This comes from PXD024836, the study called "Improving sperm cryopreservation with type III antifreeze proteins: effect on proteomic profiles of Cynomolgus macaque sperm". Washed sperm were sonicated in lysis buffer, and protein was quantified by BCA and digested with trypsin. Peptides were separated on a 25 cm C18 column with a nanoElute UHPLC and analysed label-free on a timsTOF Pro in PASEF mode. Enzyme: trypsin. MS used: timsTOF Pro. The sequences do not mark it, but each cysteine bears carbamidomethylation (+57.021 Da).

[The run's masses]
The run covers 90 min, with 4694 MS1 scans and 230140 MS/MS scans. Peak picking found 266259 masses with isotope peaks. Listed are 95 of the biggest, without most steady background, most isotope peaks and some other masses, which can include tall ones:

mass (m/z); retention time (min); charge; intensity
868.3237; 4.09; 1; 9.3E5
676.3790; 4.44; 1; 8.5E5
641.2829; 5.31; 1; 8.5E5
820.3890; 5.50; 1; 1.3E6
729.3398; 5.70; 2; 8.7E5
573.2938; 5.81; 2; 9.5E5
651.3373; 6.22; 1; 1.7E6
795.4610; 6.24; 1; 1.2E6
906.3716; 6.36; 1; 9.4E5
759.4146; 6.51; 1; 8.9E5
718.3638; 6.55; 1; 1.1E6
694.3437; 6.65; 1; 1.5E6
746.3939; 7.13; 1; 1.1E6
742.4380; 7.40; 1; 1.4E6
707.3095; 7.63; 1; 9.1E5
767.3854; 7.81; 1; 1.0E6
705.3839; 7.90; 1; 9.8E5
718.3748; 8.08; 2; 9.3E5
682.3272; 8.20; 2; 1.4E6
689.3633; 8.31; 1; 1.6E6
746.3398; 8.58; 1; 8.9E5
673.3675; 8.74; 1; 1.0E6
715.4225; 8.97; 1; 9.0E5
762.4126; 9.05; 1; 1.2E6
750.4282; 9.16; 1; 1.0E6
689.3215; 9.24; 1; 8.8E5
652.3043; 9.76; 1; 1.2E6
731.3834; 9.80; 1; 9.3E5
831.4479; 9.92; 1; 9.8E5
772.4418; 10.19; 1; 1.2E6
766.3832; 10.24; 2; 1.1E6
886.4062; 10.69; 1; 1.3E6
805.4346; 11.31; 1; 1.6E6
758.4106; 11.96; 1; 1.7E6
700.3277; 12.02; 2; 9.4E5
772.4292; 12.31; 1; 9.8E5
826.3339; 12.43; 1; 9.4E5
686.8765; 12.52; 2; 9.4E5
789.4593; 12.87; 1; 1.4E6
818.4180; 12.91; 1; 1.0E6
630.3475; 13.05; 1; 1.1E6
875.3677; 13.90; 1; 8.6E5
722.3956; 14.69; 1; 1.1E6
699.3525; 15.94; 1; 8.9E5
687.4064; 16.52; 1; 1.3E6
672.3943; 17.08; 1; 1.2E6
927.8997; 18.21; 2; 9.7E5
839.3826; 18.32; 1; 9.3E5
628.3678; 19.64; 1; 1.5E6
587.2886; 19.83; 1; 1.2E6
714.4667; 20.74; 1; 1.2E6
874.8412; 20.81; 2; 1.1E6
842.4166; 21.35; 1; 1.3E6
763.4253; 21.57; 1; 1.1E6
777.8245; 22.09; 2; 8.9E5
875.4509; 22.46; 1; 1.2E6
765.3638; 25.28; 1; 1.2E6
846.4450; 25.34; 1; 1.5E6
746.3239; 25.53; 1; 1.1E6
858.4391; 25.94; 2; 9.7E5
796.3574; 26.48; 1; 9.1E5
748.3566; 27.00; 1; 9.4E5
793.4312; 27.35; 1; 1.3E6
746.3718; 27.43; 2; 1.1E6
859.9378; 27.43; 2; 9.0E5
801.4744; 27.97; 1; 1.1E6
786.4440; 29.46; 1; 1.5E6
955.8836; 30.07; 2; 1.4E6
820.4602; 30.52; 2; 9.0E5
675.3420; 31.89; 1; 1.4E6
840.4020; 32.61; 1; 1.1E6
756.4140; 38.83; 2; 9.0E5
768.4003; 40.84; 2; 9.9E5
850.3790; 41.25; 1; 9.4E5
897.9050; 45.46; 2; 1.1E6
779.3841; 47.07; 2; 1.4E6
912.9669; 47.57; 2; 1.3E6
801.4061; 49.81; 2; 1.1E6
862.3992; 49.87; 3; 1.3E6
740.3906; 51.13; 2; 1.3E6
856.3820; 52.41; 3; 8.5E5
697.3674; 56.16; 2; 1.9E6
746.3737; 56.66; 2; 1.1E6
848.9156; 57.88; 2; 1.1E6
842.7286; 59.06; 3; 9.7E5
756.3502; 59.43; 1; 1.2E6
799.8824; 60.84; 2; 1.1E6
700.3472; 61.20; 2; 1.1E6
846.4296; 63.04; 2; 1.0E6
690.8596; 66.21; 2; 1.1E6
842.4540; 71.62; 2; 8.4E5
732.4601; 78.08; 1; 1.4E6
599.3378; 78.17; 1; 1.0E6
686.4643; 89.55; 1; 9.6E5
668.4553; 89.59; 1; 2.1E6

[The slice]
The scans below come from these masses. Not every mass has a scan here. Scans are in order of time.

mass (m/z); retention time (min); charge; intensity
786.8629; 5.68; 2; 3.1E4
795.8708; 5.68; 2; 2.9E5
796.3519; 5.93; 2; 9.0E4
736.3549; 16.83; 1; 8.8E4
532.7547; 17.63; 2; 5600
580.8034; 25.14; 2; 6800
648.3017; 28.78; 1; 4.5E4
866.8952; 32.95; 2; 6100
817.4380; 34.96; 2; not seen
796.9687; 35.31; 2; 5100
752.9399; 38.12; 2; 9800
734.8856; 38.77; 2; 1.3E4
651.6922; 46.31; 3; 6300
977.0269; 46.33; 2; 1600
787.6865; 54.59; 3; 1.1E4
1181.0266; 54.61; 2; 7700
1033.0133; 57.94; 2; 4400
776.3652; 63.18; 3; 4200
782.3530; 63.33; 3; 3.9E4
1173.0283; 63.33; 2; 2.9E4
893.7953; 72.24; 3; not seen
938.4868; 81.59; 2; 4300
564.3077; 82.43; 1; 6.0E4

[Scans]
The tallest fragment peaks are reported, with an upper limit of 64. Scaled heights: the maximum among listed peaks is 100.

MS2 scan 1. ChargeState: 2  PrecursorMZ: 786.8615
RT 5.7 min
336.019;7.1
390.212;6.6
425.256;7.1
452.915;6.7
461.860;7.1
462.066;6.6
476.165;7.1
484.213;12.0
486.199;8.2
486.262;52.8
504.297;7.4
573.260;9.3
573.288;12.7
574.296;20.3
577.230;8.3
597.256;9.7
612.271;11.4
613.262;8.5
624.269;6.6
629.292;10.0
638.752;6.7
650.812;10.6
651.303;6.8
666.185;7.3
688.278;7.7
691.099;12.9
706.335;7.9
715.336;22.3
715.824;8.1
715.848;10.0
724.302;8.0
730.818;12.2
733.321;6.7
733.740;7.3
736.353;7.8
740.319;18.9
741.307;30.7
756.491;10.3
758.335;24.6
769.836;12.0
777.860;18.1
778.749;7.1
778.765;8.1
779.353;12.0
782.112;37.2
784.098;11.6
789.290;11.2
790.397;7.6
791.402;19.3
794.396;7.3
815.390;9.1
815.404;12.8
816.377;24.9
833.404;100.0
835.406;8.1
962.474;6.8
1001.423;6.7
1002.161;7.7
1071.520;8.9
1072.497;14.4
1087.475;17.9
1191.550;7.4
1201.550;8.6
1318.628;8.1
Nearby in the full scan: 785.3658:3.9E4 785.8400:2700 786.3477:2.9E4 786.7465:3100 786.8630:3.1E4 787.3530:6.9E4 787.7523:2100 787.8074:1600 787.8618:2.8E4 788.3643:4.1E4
Top candidate: GS(-h2o)QTQQQPYSPQNK - 55% or GSQT(-h2o)QQQPYSPQNK - 30% or another sequence or form - 15%
The peaks do not settle the modification site.
Labelled peaks, assuming the first:
b5	484.21
y4	486.26
internal PYSPQ	573.26
y5	573.29
b6	612.27
y11-H2O(2+)	650.81
y11-NH3(2+)	651.30
y12-NH3(2+)	715.34
y6	736.35
b7	740.32
prec-H2O(2+)	777.86
y7-H2O	815.40
y7-NH3	816.38
y7	833.40
y9-H2O	1071.52
y9-NH3	1072.50
b10	1087.48
y11	1318.63

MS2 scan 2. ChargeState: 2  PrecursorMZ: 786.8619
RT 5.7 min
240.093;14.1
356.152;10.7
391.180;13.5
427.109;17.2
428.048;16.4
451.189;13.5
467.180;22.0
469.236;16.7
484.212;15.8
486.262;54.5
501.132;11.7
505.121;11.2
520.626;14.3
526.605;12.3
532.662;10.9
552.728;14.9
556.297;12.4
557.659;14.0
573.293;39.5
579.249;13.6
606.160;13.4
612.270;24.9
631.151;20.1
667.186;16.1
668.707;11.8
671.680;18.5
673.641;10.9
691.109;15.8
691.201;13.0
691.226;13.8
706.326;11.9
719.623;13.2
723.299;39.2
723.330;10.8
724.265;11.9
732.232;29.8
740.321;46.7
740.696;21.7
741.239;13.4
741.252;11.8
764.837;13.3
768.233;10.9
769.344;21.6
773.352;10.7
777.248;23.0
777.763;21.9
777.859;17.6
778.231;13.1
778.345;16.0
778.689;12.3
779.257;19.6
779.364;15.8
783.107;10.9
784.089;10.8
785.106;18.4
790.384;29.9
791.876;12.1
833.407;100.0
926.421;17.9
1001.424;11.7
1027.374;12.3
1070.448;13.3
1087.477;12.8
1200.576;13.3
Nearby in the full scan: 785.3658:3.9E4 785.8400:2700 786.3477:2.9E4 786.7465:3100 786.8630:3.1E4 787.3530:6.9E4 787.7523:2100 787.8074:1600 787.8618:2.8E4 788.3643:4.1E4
Top candidate: GSQT(-h2o)QQQPYSPQNK - 20% or GS(-h2o)QTQQQPYSPQNK - 15% or another sequence or form - 65%
The peaks do not settle the modification site.
Labelled peaks, assuming the first:
b4	356.15
b5-NH3	467.18
y4-NH3	469.24
b5	484.21
y4	486.26
y5	573.29
b6	612.27
y12-NH3(2+)	706.33
b7-NH3	723.30
b7	740.32
prec-H2O(2+)	777.86
prec-NH3(2+)	778.35
y7	833.41
b10-NH3	1070.45
b10	1087.48

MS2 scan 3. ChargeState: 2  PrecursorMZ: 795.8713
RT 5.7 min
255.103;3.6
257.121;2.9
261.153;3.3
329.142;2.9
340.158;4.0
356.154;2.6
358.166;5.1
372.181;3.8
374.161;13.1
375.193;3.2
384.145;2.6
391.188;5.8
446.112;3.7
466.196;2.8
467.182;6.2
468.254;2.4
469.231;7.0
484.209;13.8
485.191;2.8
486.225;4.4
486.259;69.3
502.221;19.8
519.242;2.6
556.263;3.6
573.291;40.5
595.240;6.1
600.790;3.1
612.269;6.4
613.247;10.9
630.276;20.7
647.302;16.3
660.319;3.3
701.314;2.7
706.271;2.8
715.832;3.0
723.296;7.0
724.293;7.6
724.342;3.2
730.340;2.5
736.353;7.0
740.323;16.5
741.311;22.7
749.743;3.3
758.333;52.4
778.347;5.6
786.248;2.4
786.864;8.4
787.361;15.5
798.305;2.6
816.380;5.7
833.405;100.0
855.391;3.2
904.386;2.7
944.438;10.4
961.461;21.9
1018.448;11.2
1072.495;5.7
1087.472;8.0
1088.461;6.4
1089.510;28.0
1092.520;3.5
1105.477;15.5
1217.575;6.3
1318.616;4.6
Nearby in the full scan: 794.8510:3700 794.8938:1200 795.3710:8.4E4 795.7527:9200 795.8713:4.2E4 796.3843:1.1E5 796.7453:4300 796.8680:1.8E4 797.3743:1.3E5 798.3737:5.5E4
Top candidate: GSQTQQQPYSPQNK - 99%
Labelled peaks:
b3-H2O	255.10
internal QQ	257.12
y2	261.15
internal PQN	340.16
b4-H2O	356.15
internal QTQ	358.17
y3-NH3	372.18
b4	374.16
y4-H2O	468.25
y4-NH3	469.23
b5-H2O	484.21
b5-NH3	485.19
internal QTQQ	486.23
y4	486.26
b5	502.22
y5-NH3	556.26
y5	573.29
b6-H2O	612.27
b6-NH3	613.25
b6	630.28
a7	730.34
y6	736.35
b7-H2O	740.32
b7-NH3	741.31
b7	758.33
prec-H2O(2+)	786.86
prec-NH3(2+)	787.36
y7-NH3	816.38
y7	833.41
b8	855.39
y8-NH3	944.44
y8	961.46
b9	1018.45
y9-NH3	1072.50
b10-H2O	1087.47
b10-NH3	1088.46
y9	1089.51
b10	1105.48
y10	1217.58
y11	1318.62

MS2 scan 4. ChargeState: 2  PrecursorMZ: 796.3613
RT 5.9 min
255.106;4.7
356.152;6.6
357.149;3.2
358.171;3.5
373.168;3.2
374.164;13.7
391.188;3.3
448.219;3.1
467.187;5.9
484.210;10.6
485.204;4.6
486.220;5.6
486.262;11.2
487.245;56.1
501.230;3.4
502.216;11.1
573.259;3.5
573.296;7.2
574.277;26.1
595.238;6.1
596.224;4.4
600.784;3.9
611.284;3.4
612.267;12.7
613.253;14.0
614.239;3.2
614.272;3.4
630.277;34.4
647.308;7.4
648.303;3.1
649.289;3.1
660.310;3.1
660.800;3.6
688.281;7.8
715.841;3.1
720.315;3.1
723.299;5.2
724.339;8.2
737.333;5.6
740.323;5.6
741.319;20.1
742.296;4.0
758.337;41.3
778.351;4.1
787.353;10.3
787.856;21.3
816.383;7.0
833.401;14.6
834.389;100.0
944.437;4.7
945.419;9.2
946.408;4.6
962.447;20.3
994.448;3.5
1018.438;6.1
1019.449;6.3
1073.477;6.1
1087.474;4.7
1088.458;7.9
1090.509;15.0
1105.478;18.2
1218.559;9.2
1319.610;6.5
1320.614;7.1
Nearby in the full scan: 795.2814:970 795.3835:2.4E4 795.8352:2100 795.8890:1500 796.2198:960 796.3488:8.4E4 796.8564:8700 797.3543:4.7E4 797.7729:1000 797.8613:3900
Compared with scan 3, the neutral mass is about 0.98 Da heavier. The peaks in common include scan 3's b4, b5, b6, b7, b9 and b10. Moved by the same mass: that scan's y4 to 487.25, y5 to 574.28, y6 to 737.33, y7 to 834.39, y8 to 962.45.
Top candidate: GSQTQQQPYSPQN(deam)K - 85% or GSQTQQQPYSPQ(deam)NK - 10%
The peaks do not settle the modification site.
Labelled peaks, assuming the first:
b3-H2O	255.11
b4-H2O	356.15
internal QTQ	358.17
y3-NH3	373.17
b4	374.16
b5-H2O	484.21
y4	487.25
b5	502.22
internal PYSPQ	573.26
y5	574.28
y10-H2O(2+)	600.78
b6-H2O	612.27
b6-NH3	613.25
b6	630.28
y11(2+)	660.31
y6-NH3	720.32
y12(2+)	724.34
y6	737.33
b7-H2O	740.32
b7	758.34
prec-H2O(2+)	787.35
prec-NH3(2+)	787.86
y7-H2O	816.38
y7	834.39
y8-H2O	944.44
y8-NH3	945.42
y8	962.45
b9	1018.44
b9 isotope	1019.45
y9-NH3	1073.48
b10-H2O	1087.47
b10-NH3	1088.46
y9	1090.51
b10	1105.48
y10	1218.56
y11	1319.61
y11 isotope	1320.61

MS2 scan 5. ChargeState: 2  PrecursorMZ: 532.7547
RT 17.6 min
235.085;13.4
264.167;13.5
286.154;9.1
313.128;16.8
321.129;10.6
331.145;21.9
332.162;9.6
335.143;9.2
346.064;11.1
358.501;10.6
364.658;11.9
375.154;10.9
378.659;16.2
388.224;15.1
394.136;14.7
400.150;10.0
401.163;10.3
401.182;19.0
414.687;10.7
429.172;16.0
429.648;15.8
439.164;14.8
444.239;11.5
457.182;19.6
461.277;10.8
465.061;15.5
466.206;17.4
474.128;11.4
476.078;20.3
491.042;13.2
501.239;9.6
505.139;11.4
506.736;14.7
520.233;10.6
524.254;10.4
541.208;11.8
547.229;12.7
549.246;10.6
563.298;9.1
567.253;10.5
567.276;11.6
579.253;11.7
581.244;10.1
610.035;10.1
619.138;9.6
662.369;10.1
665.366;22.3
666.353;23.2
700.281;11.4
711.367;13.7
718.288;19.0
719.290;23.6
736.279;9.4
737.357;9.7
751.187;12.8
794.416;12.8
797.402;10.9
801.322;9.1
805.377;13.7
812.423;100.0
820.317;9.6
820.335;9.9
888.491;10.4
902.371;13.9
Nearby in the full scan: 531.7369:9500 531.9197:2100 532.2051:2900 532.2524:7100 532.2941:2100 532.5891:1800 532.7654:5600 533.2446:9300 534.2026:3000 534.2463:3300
Top candidate: DHFGFNTVK - 98%
Labelled peaks:
b2-H2O	235.09
b7-H2O(2+)	401.16
y4-NH3	444.24
b4	457.18
y4	461.28
internal FGFN	466.21
prec-NH3(2+)	524.25
y6	665.37
b6-H2O	700.28
b6	718.29
y7-H2O	794.42
b7-H2O	801.32
y7	812.42

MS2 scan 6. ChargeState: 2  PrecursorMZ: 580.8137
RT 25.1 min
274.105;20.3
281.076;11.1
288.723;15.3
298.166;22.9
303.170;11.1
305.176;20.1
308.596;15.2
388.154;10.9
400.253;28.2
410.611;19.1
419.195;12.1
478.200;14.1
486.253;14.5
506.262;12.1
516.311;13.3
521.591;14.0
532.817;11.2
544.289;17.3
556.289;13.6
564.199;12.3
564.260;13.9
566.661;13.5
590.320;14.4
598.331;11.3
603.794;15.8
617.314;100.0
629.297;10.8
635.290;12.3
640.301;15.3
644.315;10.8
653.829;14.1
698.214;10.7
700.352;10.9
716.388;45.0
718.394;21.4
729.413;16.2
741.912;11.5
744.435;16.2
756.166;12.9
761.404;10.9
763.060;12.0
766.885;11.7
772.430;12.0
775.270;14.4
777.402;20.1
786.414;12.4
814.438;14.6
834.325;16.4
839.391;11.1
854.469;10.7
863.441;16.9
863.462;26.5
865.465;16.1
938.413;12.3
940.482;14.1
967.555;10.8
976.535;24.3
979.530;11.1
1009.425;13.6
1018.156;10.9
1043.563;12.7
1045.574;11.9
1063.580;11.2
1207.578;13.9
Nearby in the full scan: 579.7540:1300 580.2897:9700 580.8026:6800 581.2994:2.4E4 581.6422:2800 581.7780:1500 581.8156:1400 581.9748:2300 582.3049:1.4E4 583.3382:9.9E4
Top candidate: unidentified

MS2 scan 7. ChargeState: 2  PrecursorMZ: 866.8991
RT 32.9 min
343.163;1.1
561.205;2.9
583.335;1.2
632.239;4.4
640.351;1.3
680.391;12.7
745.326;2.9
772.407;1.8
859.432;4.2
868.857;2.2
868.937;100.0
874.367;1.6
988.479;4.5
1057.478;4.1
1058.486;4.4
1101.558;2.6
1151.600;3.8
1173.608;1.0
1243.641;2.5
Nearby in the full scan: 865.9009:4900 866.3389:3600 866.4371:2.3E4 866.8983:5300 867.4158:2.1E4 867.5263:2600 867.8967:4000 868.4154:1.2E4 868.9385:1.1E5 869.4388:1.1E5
Top candidate: SCGGQAAIESPNLCLR - 90%
Labelled peaks:
b6	561.21
b7	632.24
b8	745.33
y6	772.41
y7	859.43
b9	874.37
y8	988.48
y9	1101.56
y11	1243.64

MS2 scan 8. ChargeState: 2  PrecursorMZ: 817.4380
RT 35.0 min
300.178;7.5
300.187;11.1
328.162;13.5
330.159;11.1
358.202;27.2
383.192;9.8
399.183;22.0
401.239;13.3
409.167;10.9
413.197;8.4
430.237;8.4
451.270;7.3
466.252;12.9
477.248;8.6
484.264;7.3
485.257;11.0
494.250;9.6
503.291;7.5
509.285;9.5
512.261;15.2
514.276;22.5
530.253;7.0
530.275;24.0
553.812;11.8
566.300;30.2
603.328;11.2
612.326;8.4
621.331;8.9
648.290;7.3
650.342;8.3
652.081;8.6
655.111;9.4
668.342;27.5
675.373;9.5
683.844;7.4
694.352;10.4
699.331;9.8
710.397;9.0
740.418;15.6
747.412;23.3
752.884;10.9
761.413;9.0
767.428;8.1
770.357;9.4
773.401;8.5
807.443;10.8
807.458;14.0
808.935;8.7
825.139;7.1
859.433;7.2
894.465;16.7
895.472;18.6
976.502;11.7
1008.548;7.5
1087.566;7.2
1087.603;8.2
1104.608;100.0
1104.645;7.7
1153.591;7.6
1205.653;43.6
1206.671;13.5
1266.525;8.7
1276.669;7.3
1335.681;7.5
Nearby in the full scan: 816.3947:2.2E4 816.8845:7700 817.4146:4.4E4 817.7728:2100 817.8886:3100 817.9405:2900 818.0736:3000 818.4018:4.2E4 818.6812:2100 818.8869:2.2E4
Top candidate: LSVETPLSIQAHPNK - 99%
Labelled peaks:
b3	300.19
internal VET	330.16
y3	358.20
y4-H2O	477.25
b5-H2O	512.26
b5	530.28
y5	566.30
y11(2+)	603.33
y6	694.35
b7	740.42
y7	807.44
prec-NH3(2+)	808.94
y8	894.47
y8 isotope	895.47
y10-NH3	1087.60
y10	1104.61
y11	1205.65
b12	1276.67

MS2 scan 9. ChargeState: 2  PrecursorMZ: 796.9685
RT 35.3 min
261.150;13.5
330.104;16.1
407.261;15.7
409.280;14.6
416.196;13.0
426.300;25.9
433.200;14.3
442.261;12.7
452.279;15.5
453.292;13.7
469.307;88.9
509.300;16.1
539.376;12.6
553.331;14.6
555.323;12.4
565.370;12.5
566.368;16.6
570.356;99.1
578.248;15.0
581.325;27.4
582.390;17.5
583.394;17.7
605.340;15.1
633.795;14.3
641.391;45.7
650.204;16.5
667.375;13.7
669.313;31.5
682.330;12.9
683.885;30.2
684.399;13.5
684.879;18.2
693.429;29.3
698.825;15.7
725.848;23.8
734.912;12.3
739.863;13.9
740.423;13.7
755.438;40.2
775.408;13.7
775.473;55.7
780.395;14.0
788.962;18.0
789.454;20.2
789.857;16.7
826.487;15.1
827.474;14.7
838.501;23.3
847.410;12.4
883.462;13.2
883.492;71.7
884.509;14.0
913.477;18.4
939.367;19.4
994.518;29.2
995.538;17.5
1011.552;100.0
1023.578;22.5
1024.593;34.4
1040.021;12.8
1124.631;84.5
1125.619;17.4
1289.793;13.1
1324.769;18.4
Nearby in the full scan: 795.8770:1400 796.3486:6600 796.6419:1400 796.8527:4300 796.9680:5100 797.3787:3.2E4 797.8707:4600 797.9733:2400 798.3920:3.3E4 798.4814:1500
Top candidate: no confident match

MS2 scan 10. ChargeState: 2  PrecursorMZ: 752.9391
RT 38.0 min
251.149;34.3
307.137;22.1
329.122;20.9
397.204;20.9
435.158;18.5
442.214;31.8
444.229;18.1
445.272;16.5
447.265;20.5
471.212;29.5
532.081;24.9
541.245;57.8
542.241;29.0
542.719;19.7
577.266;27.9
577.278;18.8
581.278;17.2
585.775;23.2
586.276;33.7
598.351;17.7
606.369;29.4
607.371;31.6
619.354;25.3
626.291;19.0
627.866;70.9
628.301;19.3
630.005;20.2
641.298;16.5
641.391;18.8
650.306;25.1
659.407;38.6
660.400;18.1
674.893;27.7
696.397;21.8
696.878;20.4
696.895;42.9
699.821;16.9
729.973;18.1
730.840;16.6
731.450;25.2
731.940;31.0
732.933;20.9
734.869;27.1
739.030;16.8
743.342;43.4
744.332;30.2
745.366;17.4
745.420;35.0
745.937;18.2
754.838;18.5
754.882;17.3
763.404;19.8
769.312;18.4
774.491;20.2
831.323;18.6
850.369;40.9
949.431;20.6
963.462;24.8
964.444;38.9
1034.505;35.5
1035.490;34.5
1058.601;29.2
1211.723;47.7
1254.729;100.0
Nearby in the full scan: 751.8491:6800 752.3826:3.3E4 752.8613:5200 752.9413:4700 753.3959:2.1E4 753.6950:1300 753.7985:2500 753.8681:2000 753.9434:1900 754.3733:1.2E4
Top candidate: IHPVDK(carb)LTIQGLK - 35% or another sequence or form - 65%
Labelled peaks:
b2	251.15
y4	445.27
b4	447.27
y11-NH3(2+)	619.35
y11(2+)	627.87
y6-H2O	641.39
y6	659.41
y12(2+)	696.40
y9	1058.60
y11	1254.73

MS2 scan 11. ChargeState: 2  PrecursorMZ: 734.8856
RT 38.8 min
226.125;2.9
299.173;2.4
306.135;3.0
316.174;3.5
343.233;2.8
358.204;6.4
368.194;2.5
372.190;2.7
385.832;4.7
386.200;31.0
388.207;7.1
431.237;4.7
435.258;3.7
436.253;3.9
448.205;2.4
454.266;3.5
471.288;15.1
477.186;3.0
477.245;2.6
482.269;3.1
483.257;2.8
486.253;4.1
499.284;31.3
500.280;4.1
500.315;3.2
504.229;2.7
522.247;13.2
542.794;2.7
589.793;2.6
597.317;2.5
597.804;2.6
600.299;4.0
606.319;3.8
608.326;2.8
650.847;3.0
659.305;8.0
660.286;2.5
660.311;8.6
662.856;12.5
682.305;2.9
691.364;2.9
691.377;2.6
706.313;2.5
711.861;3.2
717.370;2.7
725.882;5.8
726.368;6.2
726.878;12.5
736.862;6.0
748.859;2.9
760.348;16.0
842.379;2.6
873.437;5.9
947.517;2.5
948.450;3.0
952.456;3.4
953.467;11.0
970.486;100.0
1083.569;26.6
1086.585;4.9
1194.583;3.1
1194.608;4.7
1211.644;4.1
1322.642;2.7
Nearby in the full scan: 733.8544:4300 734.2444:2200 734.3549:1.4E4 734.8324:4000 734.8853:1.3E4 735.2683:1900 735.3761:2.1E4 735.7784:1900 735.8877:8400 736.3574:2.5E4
Top candidate: SGIQLPLTHSSSNK - 99%
Labelled peaks:
a4	358.20
b4-H2O	368.19
b4	386.20
a5	471.29
b5	499.28
y5-H2O	504.23
y5	522.25
y11-H2O(2+)	597.32
y11-NH3(2+)	597.80
y11(2+)	606.32
y6	659.31
y12(2+)	662.86
y13(2+)	691.38
prec-H2O(2+)	725.88
prec-NH3(2+)	726.37
y7	760.35
y8	873.44
b9	947.52
y9-NH3	953.47
y9	970.49
y10	1083.57
y11-NH3	1194.61
y11	1211.64
b13	1322.64

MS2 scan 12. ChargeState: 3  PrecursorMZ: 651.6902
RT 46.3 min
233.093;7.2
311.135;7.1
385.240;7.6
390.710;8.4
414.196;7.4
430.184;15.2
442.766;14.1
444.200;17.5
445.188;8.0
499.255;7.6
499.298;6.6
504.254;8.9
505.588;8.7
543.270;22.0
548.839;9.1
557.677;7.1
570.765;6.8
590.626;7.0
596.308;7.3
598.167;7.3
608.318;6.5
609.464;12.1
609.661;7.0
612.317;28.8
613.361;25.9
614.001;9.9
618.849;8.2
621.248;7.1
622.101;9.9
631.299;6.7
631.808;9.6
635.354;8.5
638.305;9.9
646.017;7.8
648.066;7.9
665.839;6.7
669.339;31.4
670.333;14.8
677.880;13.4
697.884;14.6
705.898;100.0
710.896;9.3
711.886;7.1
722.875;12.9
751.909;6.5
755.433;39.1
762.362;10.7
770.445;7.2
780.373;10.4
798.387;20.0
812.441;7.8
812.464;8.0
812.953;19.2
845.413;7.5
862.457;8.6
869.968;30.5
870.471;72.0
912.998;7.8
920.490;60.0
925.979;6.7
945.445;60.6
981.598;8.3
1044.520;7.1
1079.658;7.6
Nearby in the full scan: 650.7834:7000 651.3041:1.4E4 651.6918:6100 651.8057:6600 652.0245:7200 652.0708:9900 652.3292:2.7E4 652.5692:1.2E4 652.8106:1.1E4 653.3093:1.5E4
Top candidate: ITDNVGQEVITLERPLR - 99%
Labelled peaks:
internal VGQE	414.20
y7(2+)	442.77
b4	444.20
b5	543.27
y9(2+)	548.84
y10(2+)	613.36
prec-NH3(3+)	646.02
y12(2+)	705.90
y13(2+)	755.43
y15(2+)	869.97
y16(2+)	920.49

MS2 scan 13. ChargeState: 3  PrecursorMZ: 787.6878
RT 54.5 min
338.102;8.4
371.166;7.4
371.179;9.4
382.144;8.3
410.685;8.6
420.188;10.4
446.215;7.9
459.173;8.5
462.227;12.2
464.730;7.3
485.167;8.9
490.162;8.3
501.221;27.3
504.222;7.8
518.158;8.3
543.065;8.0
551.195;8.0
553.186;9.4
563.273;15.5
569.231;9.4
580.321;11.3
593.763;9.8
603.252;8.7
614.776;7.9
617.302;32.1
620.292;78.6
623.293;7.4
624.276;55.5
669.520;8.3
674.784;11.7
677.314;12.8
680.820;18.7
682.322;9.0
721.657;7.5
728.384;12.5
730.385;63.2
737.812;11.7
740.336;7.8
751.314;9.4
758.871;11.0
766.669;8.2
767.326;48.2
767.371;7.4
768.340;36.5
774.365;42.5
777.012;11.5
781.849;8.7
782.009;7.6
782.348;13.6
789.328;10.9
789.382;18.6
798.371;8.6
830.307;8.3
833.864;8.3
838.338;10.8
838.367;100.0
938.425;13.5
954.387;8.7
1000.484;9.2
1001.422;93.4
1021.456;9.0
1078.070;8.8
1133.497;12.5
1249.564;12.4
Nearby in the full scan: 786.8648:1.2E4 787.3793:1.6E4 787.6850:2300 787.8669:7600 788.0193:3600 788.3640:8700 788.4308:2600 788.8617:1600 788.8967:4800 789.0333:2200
Top candidate: LPCVFICENNLYAM(ox)GTSAER - 99%
Labelled peaks:
b3	371.17
y8-H2O(2+)	410.69
y4	462.23
y9(2+)	501.22
internal PCVF	504.22
internal CENN	518.16
y5	563.27
y11(2+)	614.78
b5	617.30
y6	620.29
b6	730.39
y7	767.33
y8-CH4SO	774.37
prec-NH3(3+)	782.01
prec-NH3(3+) isotope	782.35
y8	838.37
y9	1001.42
b9	1133.50

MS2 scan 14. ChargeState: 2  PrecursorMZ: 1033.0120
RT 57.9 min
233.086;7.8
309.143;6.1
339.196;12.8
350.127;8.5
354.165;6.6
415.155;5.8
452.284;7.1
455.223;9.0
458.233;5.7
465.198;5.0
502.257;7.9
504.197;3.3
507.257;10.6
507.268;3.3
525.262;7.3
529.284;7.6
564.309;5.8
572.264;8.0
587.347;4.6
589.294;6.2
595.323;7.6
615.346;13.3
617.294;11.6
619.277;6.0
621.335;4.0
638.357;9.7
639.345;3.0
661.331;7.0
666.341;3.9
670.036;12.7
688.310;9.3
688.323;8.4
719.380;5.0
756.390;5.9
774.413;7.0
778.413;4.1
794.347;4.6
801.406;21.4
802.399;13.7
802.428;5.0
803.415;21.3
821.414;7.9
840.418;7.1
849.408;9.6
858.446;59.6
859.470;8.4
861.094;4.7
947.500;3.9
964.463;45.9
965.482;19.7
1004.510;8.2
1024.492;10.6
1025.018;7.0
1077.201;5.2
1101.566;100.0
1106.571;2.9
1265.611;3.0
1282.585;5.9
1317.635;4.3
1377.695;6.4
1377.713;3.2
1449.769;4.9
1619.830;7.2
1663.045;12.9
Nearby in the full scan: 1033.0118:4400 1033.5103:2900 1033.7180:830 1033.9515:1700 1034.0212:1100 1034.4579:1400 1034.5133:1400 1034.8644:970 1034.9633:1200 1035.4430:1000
Top candidate: YDAPGIALYPGQAQLLSCK - 99%
Labelled peaks:
internal APGI	339.20
b3	350.13
internal PGIAL	452.28
b5	504.20
y4	507.26
a6	589.29
internal PGIALY	615.35
b6	617.29
b7	688.32
b8	801.41
y7-NH3	802.40
y16(2+)	858.45
y8	947.50
b9	964.46
y9	1004.51
prec-NH3(2+)	1024.49
y10	1101.57
b13	1317.64
y12	1377.71

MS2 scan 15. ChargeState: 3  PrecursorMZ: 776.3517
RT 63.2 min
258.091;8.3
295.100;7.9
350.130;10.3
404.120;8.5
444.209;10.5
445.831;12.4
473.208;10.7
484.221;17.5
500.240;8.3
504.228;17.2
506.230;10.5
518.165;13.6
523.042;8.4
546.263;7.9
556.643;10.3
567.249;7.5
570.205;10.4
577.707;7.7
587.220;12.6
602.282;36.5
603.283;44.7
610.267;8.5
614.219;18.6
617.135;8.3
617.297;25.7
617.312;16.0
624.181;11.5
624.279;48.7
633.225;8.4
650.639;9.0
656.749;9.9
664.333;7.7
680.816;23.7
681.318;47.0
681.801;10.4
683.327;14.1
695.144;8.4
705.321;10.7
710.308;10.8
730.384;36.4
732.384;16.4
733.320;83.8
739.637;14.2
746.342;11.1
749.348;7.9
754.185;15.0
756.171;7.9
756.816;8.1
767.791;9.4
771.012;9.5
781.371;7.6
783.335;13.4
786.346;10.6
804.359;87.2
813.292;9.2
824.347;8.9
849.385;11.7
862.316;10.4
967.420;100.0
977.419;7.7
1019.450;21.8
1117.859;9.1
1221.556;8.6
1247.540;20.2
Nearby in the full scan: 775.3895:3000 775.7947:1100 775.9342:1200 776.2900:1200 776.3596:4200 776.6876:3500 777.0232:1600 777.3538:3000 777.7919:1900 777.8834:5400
Top candidate: LPCVFICENNLYAMGTS(-h2o)AER - 20% or LPCVFICENNLYAMGTSAE(-h2o)R - 15% or LPCVFICENNLYAMGT(-h2o)SAER - 5% or another sequence or form - 60%
The peaks do not settle the modification site.
Labelled peaks, assuming the first:
internal CEN	404.12
y4	444.21
y6	602.28
b5	617.31
y13-H2O(2+)	710.31
b6	730.38
y7	733.32
y8-H2O	786.35
y8	804.36
y9	967.42
b8	1019.45
b10	1247.54

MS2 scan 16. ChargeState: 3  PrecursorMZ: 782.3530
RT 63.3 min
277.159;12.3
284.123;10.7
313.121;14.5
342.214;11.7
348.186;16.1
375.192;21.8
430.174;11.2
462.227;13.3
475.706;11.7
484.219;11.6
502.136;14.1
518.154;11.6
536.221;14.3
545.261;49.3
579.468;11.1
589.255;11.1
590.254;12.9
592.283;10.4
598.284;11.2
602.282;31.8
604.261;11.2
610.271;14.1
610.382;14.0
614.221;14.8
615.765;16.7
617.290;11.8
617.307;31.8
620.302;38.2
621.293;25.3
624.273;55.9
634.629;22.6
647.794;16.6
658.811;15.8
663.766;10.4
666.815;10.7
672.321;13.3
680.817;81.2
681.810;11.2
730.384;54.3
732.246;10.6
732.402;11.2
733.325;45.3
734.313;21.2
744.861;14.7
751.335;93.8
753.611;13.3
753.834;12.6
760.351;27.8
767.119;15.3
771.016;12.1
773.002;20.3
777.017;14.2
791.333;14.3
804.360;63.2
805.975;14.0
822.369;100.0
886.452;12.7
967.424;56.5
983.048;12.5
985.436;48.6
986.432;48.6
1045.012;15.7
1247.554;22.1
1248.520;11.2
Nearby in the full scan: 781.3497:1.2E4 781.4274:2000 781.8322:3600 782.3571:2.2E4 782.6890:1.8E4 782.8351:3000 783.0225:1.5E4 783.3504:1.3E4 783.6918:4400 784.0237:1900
Compared with scan 13, the neutral mass is about 16.00 Da lighter. The peaks in common include scan 13's b5, b6, y4 and y6. Moved by the same mass: that scan's y7 to 751.34, y8 to 822.37, y9 to 985.44.
Top candidate: LPCVFICENNLYAMGTSAER - 90%
Labelled peaks:
y3	375.19
y4	462.23
y9-H2O(2+)	484.22
y5-H2O	545.26
y6-H2O	602.28
b5	617.31
y6	620.30
b6	730.38
y7-H2O	733.33
y7-NH3	734.31
y7	751.34
y8-H2O	804.36
y8	822.37
y9-H2O	967.42
y9	985.44
y9 isotope	986.43
b10	1247.55

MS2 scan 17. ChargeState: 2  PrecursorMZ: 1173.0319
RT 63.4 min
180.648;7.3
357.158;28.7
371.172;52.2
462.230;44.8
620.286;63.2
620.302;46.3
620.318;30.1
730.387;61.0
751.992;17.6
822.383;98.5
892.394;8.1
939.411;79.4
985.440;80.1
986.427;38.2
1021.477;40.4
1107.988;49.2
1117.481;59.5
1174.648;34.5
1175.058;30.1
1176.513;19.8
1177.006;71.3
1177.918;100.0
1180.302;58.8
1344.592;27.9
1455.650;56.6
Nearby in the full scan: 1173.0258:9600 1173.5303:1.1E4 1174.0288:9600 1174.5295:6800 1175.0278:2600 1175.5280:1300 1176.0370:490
Same neutral mass as scan 16, at another charge and at about the same time. Shared peaks include that scan's b6, y4, y6, y8 and y9.
Top candidate: LPCVFICENNLYAMGTSAER - 90%
Labelled peaks:
internal PCV	357.16
b3	371.17
y4	462.23
y6	620.30
b6	730.39
y8	822.38
y9	985.44
y19-NH3(2+)	1107.99
y13	1455.65

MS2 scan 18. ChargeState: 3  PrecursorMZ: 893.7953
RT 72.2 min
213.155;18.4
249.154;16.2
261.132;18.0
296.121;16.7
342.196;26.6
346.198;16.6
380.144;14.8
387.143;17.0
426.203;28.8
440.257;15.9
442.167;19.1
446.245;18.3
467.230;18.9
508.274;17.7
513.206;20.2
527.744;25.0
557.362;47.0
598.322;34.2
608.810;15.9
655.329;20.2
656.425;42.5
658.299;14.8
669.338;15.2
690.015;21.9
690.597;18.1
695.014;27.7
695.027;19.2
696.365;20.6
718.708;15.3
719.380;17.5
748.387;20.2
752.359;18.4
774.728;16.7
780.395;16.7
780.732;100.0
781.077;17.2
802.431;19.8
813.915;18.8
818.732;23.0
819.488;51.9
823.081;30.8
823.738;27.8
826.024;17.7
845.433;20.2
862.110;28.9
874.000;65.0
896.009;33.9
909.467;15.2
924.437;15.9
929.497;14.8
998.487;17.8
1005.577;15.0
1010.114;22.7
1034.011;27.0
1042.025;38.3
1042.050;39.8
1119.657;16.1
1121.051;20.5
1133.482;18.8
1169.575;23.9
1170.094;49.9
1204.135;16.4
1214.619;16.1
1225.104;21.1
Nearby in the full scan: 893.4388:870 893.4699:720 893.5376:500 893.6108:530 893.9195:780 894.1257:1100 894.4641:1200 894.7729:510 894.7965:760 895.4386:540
Top candidate: VIEPSAPCQALVSIGDLQATFHGIR - 60% or another sequence or form - 40%
Labelled peaks:
b3	342.20
b5-H2O	508.27
y23(3+)	823.08
y8	929.50
y19(2+)	1042.05
y11	1214.62
y23-H2O(2+)	1225.10

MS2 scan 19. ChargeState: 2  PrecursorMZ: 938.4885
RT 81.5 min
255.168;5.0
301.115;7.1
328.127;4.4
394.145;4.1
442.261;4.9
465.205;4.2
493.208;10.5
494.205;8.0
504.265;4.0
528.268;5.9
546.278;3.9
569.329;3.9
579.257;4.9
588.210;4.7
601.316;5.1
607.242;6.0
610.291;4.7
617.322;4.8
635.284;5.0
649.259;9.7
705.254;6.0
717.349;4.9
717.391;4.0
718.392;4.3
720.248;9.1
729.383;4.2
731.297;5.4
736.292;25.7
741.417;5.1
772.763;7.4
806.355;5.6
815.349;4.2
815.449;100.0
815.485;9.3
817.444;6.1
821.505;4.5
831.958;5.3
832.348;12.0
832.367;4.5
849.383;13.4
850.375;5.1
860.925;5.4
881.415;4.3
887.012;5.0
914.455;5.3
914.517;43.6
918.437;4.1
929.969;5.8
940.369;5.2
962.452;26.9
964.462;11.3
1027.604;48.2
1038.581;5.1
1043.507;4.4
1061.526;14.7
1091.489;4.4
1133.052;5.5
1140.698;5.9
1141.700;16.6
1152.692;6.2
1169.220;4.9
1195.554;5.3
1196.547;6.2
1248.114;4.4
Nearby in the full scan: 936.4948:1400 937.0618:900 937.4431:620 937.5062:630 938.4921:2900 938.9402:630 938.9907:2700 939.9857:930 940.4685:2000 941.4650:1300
Top candidate: DVMFNEIIVPTLDTIR - 90%
Labelled peaks:
b3-H2O	328.13
b4	493.21
y4	504.27
a5	579.26
b5	607.24
y6	718.39
b6	736.29
y7	815.45
b7-NH3	832.35
b7	849.38
y8	914.52
prec-NH3(2+)	929.97
b8	962.45
y9	1027.60
b9-H2O	1043.51
b9	1061.53
y10	1140.70

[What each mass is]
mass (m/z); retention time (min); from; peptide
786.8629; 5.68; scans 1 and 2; GS(-h2o)QTQQQPYSPQNK (site uncertain)
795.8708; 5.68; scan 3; GSQTQQQPYSPQNK
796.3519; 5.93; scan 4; GSQTQQQPYSPQN(deam)K (site uncertain)
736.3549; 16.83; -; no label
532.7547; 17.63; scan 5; DHFGFNTVK
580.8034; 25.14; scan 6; no label
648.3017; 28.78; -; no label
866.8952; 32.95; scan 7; SCGGQAAIESPNLCLR
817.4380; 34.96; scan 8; LSVETPLSIQAHPNK
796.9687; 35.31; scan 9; no label
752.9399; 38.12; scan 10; IHPVDK(carb)LTIQGLK (only a guess)
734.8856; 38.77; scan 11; SGIQLPLTHSSSNK
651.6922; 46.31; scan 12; ITDNVGQEVITLERPLR
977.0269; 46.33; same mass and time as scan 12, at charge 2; ITDNVGQEVITLERPLR
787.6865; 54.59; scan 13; LPCVFICENNLYAM(ox)GTSAER
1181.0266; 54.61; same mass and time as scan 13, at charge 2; LPCVFICENNLYAM(ox)GTSAER
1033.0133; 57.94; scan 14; YDAPGIALYPGQAQLLSCK
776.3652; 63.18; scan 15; LPCVFICENNLYAMGTS(-h2o)AER (only a guess)
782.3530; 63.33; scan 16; LPCVFICENNLYAMGTSAER
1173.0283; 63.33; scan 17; LPCVFICENNLYAMGTSAER
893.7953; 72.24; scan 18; VIEPSAPCQALVSIGDLQATFHGIR (uncertain)
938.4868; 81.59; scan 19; DVMFNEIIVPTLDTIR
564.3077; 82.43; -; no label